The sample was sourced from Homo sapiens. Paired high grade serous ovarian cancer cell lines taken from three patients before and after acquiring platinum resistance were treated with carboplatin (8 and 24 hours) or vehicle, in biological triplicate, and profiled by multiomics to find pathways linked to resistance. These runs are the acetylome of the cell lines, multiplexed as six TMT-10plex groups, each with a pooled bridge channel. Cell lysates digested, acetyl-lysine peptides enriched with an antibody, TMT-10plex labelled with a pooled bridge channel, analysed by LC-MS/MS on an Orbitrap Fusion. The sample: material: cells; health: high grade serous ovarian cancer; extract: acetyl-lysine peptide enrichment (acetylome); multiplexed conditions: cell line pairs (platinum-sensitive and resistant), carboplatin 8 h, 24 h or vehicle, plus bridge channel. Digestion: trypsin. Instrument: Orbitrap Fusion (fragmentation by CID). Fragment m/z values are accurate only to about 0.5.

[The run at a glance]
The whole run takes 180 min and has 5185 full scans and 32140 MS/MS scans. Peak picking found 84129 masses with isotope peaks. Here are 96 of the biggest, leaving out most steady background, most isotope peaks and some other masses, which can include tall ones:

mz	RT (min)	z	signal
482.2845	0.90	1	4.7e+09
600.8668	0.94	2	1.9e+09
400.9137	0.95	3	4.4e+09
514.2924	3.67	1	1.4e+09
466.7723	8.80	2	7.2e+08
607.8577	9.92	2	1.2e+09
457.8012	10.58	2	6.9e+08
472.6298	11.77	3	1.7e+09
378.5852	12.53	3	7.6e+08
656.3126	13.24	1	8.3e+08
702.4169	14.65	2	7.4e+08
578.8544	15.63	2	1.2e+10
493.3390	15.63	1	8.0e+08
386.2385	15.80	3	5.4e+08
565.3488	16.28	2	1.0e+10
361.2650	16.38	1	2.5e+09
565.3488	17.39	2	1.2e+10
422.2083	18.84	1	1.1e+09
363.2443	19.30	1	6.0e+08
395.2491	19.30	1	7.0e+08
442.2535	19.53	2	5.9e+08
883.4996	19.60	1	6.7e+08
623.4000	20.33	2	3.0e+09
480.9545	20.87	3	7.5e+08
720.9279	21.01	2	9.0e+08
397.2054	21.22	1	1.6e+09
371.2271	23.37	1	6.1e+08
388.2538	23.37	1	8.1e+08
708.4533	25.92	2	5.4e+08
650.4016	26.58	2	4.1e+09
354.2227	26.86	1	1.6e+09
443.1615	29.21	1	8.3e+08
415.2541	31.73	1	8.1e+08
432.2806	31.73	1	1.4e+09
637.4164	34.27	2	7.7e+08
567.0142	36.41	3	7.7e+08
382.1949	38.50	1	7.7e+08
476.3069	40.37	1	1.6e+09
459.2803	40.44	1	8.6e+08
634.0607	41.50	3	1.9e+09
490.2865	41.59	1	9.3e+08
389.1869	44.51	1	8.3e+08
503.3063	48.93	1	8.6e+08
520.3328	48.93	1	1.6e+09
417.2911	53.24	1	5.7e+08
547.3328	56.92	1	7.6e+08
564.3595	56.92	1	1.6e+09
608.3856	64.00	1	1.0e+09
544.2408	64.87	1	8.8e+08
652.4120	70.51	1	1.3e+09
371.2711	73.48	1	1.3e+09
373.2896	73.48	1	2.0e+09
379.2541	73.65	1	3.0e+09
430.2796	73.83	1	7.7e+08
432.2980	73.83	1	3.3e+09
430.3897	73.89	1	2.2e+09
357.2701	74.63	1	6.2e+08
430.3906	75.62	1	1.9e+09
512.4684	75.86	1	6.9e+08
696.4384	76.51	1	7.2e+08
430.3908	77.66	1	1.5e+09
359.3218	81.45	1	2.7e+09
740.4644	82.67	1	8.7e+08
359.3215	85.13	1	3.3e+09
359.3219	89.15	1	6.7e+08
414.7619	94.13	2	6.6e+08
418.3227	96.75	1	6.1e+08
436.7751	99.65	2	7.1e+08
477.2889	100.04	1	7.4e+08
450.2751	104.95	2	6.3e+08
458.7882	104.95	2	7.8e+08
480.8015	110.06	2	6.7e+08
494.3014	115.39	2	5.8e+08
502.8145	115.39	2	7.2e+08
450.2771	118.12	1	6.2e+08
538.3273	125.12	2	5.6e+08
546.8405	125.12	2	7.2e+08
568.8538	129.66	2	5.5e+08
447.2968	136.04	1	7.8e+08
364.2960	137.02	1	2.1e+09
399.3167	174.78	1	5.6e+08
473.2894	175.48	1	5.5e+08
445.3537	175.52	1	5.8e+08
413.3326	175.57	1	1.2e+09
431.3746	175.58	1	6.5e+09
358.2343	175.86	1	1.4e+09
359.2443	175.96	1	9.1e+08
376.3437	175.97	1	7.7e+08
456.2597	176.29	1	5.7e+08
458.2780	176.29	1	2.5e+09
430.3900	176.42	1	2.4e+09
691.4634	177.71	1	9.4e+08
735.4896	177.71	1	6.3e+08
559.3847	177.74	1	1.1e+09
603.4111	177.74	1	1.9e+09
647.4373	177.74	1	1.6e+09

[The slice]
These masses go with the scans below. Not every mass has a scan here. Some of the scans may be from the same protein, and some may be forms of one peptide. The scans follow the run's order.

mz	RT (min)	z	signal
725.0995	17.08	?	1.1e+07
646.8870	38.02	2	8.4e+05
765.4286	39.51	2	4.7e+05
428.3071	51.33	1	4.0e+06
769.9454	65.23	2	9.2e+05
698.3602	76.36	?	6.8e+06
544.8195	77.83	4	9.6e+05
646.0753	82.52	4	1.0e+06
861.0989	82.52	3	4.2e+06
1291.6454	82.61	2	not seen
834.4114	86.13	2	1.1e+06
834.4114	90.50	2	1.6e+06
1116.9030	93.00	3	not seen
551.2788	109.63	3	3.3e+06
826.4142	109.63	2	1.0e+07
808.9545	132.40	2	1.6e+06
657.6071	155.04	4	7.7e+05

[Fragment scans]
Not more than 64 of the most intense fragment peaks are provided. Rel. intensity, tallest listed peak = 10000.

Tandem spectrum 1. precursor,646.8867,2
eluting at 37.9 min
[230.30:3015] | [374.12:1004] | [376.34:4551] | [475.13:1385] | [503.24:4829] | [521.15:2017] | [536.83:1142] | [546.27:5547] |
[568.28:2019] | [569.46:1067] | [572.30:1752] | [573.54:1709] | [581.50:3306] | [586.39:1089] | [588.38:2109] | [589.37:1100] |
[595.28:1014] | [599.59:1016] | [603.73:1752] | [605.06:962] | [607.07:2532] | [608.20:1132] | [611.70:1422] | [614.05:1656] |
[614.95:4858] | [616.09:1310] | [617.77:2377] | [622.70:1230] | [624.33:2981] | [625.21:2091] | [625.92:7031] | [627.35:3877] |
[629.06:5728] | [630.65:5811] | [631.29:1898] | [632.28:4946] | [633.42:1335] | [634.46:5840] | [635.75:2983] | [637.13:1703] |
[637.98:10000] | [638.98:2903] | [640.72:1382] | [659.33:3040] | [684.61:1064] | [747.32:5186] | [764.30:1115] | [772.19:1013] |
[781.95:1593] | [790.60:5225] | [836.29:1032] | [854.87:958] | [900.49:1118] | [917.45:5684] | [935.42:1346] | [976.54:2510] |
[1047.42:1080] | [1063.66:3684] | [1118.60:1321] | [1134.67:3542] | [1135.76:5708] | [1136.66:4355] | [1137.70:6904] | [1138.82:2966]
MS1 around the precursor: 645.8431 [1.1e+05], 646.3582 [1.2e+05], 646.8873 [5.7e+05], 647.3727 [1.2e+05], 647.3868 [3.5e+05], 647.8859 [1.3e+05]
Proposed peptide: [TMT6plex]-SGEMIK[Acetyl]K[TMT6plex] - 0.99
Protein: Far upstream element-binding protein 2 (KHSRP, Q92945)
Marked peaks: 376.34 [y1+ +K[TMT6plex]] | 546.27 [y2+ +K[Acetyl]] | 659.33 [y3+ +I] | 790.60 [y4+ +M] | 976.54 [y6+ +GE] | 374.12 [b2+ +[TMT6plex]-SG] | 503.24 [b3+ +E] | 634.46 [b4+ +M] | 747.32 [b5+ +I] | 917.45 [b6+ +K[Acetyl]] | 900.49 [b6-NH3+] | 475.13 [a3+] | 637.98 [prec-H2O++]

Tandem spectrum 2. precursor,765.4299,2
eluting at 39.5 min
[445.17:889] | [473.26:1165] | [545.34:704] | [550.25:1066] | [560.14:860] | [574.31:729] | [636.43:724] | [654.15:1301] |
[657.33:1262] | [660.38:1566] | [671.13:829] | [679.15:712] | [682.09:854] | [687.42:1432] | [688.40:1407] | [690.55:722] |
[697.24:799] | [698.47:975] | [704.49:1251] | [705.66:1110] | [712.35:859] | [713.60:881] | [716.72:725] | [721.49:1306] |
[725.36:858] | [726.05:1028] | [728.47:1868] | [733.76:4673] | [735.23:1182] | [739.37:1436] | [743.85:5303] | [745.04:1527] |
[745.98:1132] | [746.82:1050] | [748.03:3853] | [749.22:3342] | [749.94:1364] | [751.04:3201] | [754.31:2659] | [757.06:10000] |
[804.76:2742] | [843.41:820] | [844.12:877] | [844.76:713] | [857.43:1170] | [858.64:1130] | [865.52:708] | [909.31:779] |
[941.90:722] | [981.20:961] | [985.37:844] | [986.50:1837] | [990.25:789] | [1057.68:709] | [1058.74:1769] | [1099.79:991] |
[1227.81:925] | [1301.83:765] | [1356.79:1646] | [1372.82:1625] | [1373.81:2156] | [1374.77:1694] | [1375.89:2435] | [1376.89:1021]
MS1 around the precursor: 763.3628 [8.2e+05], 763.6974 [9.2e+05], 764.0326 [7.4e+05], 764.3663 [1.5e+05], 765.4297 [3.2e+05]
Proposed peptide: [TMT6plex]-GGETIK[Acetyl]QLQER - 0.90
Protein: Far upstream element-binding protein 2 (KHSRP, Q92945) (or a close relative)
Marked peaks: 545.34 [y4+] | 843.41 [y6+ +K[Acetyl]Q] | 1057.68 [y8+ +TI] | 473.26 [b3+ +[TMT6plex]-GGE] | 574.31 [b4+ +T] | 687.42 [b5+ +I] | 857.43 [b6+ +K[Acetyl]] | 985.37 [b7+ +Q] | 445.17 [a3+]

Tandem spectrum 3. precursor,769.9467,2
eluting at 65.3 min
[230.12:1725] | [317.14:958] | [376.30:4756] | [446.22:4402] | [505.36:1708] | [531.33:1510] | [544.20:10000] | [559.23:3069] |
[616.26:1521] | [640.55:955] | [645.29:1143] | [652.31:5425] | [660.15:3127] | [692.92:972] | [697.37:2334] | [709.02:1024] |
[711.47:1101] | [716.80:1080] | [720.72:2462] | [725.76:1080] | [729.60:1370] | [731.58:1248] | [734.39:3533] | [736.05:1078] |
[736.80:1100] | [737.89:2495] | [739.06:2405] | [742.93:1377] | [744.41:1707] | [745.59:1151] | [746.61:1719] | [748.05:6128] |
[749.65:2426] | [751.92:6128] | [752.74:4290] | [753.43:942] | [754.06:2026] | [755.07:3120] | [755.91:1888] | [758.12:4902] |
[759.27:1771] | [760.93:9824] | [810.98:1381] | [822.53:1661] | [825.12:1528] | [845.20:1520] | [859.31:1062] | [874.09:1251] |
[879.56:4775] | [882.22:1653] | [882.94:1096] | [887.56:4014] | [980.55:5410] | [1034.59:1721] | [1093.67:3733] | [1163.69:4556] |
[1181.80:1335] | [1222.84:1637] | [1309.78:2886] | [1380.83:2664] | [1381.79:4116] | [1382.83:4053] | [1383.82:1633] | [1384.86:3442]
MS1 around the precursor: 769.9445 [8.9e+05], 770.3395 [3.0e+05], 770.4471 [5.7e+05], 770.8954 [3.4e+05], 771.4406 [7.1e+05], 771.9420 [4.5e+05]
Proposed peptide: [TMT6plex]-SELTGK[Acetyl]FEK[TMT6plex] - 0.99
Protein: Annexin A5 (ANXA5, P08758)
Marked peaks: 376.30 [y1+ +K[TMT6plex]] | 505.36 [y2+ +E] | 652.31 [y3+ +F] | 822.53 [y4+ +K[Acetyl]] | 879.56 [y5+ +G] | 980.55 [y6+ +T] | 1093.67 [y7+ +L] | 1222.84 [y8+ +E] | 317.14 [b1+ +[TMT6plex]-S] | 446.22 [b2+ +E] | 559.23 [b3+ +L] | 887.56 [b6+ +TGK[Acetyl]] | 1034.59 [b7+ +F] | 1163.69 [b8+ +E] | 531.33 [a3+] | 760.93 [prec-H2O++]

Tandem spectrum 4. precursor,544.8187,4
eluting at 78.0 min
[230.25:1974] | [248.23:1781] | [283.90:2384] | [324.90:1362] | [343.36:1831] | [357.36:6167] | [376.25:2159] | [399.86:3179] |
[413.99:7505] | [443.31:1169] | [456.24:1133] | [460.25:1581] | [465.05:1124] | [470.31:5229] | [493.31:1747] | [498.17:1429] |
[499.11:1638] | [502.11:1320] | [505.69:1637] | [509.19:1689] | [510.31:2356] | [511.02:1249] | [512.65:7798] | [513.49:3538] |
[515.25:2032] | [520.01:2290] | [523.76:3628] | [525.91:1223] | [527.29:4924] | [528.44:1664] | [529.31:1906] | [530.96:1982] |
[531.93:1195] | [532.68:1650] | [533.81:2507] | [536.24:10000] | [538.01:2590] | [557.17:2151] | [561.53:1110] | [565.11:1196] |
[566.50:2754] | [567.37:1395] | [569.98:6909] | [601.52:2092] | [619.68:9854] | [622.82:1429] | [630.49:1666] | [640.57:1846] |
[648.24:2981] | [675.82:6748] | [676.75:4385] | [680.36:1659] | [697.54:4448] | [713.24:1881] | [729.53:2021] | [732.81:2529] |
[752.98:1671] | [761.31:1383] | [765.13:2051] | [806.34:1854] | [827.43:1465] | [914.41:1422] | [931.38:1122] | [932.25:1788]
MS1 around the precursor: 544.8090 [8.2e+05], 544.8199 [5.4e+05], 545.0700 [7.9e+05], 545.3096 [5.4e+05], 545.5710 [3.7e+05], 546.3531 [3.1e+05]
Proposed peptide: [TMT6plex]-HAQFLLVNFNHIHK[TMT6plex] - 0.99
Protein: Phosphatidylinositol 4-kinase alpha (PI4KA, P42356)
Marked peaks: 376.25 [y1+ +K[TMT6plex]] | 569.98 [y7++] | 619.68 [y8++ +V] | 675.82 [y9++ +L] | 732.81 [y10++ +L] | 806.34 [y11++ +F] | 566.50 [b3+ +[TMT6plex]-HAQ] | 283.90 [b3++] | 357.36 [b4++ +F] | 413.99 [b5++ +L] | 470.31 [b6++ +L] | 520.01 [b7++ +V]

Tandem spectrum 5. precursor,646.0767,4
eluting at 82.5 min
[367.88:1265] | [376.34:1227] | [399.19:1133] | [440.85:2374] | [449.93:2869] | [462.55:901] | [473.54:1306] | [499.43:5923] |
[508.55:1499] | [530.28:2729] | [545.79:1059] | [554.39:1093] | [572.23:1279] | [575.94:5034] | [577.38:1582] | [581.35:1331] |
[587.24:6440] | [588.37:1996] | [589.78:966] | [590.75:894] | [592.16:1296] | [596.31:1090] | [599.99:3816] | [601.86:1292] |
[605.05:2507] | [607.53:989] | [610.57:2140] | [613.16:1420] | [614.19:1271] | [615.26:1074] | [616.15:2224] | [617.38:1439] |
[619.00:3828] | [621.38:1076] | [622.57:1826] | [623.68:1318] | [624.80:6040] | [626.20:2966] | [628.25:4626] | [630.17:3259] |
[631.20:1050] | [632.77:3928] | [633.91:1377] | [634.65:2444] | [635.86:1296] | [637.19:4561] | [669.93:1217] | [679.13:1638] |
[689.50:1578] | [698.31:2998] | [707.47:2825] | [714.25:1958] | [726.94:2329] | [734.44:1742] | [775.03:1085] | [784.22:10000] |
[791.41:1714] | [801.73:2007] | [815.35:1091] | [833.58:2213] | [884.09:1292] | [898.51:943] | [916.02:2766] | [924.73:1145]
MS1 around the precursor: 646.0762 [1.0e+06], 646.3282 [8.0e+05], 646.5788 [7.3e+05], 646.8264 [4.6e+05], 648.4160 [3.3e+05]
Proposed peptide: [TMT6plex]-IGGDAATTVNNSTPDFGFGGQK[Acetyl]R - 0.99
Protein: Far upstream element-binding protein 2 (KHSRP, Q92945)
Marked peaks: 530.28 [y4+] | 587.24 [y5+ +G] | 734.44 [y6+ +F] | 791.41 [y7+ +G] | 575.94 [y10++ +PDF] | 626.20 [y11++ +T] | 669.93 [y12++ +S] | 726.94 [y13++ +N] | 784.22 [y14++ +N] | 833.58 [y15++ +V] | 884.09 [y16++ +T] | 572.23 [b4+] | 714.25 [b6+ +AA] | 815.35 [b7+ +T] | 588.37 [y5+ iso1]

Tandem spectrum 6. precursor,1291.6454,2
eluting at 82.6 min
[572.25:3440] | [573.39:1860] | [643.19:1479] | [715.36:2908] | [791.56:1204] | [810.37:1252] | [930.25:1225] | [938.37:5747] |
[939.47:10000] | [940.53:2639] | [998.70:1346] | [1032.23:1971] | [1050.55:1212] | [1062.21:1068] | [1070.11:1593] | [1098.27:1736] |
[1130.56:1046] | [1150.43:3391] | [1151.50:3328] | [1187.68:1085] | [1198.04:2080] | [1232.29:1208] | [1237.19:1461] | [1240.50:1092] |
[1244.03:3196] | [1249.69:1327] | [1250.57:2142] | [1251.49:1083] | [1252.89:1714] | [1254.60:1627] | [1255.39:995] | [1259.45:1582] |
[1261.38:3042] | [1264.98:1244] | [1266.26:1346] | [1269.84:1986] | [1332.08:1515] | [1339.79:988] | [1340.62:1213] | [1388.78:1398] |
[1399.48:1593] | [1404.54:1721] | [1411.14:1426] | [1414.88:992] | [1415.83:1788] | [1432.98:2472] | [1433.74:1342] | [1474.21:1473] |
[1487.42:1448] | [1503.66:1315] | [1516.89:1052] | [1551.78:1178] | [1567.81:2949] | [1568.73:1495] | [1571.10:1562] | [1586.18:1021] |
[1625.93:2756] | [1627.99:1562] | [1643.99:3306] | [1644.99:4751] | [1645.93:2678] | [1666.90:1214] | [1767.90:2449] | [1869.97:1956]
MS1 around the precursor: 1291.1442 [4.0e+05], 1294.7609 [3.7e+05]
Proposed peptide: [TMT6plex]-IGGDAATTVN[Deamidated]NSTPDFGFGGQK[Acetyl]R - 0.60; or something unlisted - 0.40
Protein: Far upstream element-binding protein 2 (KHSRP, Q92945), if the peptide is right
Marked peaks: 791.56 [y7+] | 938.37 [y8+ +F] | 1150.43 [y10+ +PD] | 1567.81 [y14+] | 1666.90 [y15+ +V] | 1767.90 [y16+ +T] | 572.25 [b4+] | 643.19 [b5+ +A] | 1130.56 [b10+] | 1432.98 [b13+ +NST] | 1644.99 [b15+ +PD] | 1414.88 [b13-H2O+] | 1415.83 [b13-NH3+] | 1568.73 [y14+ iso1] | 1645.93 [b15+ iso1]

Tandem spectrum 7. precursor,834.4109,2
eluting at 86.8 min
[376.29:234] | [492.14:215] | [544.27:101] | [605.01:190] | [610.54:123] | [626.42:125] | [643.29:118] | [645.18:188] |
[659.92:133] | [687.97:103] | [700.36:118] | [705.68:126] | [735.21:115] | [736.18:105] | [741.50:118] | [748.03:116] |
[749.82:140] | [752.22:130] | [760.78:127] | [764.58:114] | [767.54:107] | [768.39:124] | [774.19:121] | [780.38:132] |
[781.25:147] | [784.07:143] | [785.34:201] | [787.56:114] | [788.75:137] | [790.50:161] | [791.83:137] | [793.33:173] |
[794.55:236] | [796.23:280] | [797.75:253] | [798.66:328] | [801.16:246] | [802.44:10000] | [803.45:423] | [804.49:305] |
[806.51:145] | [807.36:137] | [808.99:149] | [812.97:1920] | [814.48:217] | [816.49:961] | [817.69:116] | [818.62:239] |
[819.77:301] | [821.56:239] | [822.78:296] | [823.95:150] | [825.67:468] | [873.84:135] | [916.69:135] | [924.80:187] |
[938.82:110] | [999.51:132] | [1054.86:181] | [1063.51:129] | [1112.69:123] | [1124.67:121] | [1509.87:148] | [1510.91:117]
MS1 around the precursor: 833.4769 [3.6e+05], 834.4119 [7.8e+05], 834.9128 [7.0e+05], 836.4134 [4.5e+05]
Proposed peptide: [TMT6plex]-MMLM[Oxidation]STATAFYR - 0.85; or something unlisted - 0.15
Protein: Microsomal glutathione S-transferase 1 (MGST1, P10620)
Marked peaks: 492.14 [b2+ +[TMT6plex]-MM] | 821.56 [b5-H2O+] | 825.67 [prec-H2O++]

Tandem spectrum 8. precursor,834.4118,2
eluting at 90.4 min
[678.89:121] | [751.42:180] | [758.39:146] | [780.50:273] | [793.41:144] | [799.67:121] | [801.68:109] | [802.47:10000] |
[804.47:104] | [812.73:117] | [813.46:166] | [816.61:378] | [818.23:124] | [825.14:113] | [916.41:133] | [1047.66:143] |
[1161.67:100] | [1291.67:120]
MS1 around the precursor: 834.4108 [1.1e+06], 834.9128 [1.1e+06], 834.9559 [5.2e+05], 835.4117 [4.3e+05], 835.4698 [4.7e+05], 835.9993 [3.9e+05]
Proposed peptide: [TMT6plex]-M[Oxidation]MLMSTATAFYR - 0.85; or [TMT6plex]-MM[Oxidation]LMSTATAFYR - 0.05
Same sequence; the site is what is uncertain.
Protein: Microsomal glutathione S-transferase 1 (MGST1, P10620)
Marked peaks for the first candidate: no assignments

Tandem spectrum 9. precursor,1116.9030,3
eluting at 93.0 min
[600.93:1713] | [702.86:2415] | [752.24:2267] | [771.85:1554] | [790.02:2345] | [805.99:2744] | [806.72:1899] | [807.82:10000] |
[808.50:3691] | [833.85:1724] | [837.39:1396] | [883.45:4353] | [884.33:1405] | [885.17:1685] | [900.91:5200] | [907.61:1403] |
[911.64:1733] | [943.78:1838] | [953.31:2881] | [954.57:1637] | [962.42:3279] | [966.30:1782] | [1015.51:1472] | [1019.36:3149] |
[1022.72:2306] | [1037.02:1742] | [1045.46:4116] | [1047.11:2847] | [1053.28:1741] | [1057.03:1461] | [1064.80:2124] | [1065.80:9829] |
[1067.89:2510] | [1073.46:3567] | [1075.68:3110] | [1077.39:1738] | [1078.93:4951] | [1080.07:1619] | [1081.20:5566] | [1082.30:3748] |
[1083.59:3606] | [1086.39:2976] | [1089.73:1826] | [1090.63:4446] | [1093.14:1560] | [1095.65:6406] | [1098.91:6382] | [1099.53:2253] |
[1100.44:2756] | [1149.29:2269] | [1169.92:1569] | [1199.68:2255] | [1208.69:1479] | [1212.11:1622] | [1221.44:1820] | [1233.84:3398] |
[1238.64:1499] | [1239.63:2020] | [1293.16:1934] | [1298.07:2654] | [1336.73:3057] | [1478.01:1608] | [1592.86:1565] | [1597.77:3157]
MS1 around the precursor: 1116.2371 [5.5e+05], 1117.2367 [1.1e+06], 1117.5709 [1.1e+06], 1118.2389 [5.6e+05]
Proposed peptide: no reliable match

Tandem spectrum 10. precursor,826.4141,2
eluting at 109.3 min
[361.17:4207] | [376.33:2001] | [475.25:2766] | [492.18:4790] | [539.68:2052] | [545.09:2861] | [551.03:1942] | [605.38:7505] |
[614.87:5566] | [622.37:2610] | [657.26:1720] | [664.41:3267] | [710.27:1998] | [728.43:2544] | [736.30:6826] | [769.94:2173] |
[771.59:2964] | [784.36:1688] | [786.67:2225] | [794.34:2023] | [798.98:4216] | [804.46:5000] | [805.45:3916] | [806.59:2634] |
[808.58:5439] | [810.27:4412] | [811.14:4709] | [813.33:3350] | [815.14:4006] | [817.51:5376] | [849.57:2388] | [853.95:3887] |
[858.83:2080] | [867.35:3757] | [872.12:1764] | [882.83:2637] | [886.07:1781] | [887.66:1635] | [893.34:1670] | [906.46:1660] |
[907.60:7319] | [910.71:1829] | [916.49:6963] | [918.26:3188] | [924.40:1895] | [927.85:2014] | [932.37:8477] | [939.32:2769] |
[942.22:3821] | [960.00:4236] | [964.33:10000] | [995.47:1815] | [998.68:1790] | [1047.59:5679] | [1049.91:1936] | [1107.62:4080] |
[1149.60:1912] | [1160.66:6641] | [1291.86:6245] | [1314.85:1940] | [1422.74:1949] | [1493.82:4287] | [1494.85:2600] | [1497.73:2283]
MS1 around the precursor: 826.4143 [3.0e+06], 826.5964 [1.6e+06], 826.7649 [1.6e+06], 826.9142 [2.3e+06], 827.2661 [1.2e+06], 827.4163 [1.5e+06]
Proposed peptide: [TMT6plex]-MMLMSTATAFYR - 0.99
Protein: Microsomal glutathione S-transferase 1 (MGST1, P10620)
Marked peaks: 657.26 [y5+] | 728.43 [y6+ +A] | 916.49 [y8+ +ST] | 1047.59 [y9+ +M] | 1160.66 [y10+ +L] | 1291.86 [y11+ +M] | 361.17 [b1+ +[TMT6plex]-M] | 492.18 [b2+ +M] | 605.38 [b3+ +L] | 736.30 [b4+ +M] | 924.40 [b6+ +ST] | 995.47 [b7+ +A] | 1314.85 [b10+ +TAF] | 906.46 [b6-H2O+] | 1149.60 [b9-H2O+] | 817.51 [prec-H2O++]

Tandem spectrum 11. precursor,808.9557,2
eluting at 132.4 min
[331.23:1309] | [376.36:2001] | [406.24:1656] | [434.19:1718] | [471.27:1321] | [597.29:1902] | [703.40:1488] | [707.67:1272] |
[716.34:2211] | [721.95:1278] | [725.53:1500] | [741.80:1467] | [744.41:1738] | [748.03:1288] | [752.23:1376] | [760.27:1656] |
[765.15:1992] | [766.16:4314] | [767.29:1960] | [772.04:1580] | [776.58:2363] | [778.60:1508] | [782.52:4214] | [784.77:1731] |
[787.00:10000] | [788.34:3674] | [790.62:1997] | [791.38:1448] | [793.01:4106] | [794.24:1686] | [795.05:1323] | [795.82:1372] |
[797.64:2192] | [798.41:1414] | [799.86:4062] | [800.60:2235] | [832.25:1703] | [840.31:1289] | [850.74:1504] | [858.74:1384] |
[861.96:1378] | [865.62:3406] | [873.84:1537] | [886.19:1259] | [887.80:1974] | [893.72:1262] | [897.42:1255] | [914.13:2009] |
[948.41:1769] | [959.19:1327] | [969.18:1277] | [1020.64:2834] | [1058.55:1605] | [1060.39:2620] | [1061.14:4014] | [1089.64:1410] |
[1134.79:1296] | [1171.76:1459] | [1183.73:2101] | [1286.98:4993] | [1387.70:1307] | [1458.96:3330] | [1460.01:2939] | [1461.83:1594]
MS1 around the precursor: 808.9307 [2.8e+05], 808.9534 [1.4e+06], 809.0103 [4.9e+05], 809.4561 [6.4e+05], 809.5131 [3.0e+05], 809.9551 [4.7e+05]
Proposed peptide: [TMT6plex]-GFYFNTVLSLAR - 0.99
Protein: Phosphatidylinositol 4-kinase alpha (PI4KA, P42356)
Marked peaks: 1020.64 [y9+] | 1183.73 [y10+ +Y] | 434.19 [b2+ +[TMT6plex]-GF] | 597.29 [b3+ +Y] | 744.41 [b4+ +F] | 1058.55 [b7+ +NTV] | 1171.76 [b8+ +L] | 406.24 [a2+] | 716.34 [a4+] | 799.86 [prec-H2O++]

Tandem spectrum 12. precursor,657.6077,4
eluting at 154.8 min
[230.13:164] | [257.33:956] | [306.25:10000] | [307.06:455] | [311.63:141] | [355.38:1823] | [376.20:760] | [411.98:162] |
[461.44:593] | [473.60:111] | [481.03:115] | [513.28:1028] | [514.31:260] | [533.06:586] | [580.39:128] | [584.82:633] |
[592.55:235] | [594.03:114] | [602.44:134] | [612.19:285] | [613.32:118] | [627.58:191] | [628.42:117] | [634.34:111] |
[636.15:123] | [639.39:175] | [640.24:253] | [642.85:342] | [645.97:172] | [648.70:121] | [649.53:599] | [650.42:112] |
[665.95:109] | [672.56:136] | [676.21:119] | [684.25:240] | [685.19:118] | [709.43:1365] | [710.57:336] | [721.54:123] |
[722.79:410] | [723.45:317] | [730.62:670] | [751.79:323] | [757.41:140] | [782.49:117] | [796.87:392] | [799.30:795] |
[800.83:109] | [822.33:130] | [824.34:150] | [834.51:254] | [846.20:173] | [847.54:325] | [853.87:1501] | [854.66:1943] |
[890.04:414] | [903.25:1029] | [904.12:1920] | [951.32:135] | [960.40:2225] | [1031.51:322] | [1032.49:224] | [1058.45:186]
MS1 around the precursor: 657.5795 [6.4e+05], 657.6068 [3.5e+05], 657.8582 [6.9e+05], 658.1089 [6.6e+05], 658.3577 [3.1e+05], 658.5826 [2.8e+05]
Proposed peptide: [TMT6plex]-GYSFYLAHEFFDVLPVHK[TMT6plex] - 0.99
Protein: Protein arginine methyltransferase NDUFAF7, mitochondrial (NDUFAF7, Q7L592)
Marked peaks: 376.20 [y1+ +K[TMT6plex]] | 513.28 [y2+ +H] | 257.33 [y2++] | 709.43 [y4+ +PV] | 355.38 [y4++] | 461.44 [y6++ +VL] | 592.55 [y8++ +FD] | 730.62 [y10++ +EF] | 834.51 [y12++ +AH] | 684.25 [b4+] | 1031.51 [b7+ +YLA] | 584.82 [b8++ +H] | 649.53 [b9++ +E] | 722.79 [b10++ +F] | 796.87 [b11++ +F] | 853.87 [b12++ +D] | 903.25 [b13++ +V] | 640.24 [b9-H2O++] | 960.40 [b6+ or b14++] | 514.31 [y2+ iso1] | 685.19 [b4+ iso1] | 710.57 [y4+ iso1] | 1032.49 [b7+ iso1]

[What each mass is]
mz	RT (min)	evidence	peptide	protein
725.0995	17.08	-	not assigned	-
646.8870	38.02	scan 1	[TMT6plex]-SGEMIK[Acetyl]K[TMT6plex]	KHSRP
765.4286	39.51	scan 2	[TMT6plex]-GGETIK[Acetyl]QLQER	KHSRP (or a close relative)
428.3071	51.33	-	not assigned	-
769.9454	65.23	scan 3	[TMT6plex]-SELTGK[Acetyl]FEK[TMT6plex]	ANXA5
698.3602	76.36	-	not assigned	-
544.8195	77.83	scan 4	[TMT6plex]-HAQFLLVNFNHIHK[TMT6plex]	PI4KA
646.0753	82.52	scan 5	[TMT6plex]-IGGDAATTVNNSTPDFGFGGQK[Acetyl]R	KHSRP
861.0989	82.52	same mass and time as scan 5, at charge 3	[TMT6plex]-IGGDAATTVNNSTPDFGFGGQK[Acetyl]R	KHSRP
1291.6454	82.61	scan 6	[TMT6plex]-IGGDAATTVN[Deamidated]NSTPDFGFGGQK[Acetyl]R (uncertain)	KHSRP, if the peptide is right
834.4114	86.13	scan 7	[TMT6plex]-MMLM[Oxidation]STATAFYR	MGST1
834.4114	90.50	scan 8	[TMT6plex]-M[Oxidation]MLMSTATAFYR (site uncertain)	MGST1
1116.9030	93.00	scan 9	not assigned	-
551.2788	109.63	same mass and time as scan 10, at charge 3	[TMT6plex]-MMLMSTATAFYR	MGST1
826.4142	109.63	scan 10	[TMT6plex]-MMLMSTATAFYR	MGST1
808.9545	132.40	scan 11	[TMT6plex]-GFYFNTVLSLAR	PI4KA
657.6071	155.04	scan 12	[TMT6plex]-GYSFYLAHEFFDVLPVHK[TMT6plex]	NDUFAF7

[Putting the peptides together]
- Scans 1, 2 and 5: 3 peptides of Far upstream element-binding protein 2 (KHSRP, Q92945). These scans cover residues 88-110, 252-262 and 341-347 of its 711 residues. 1 of the peptides could also come from a close relative. Scan 6 may belong here too.
- Scans 4 and 11: 2 peptides of Phosphatidylinositol 4-kinase alpha (PI4KA, P42356). These scans cover residues 29-40 and 967-980 of its 2102 residues.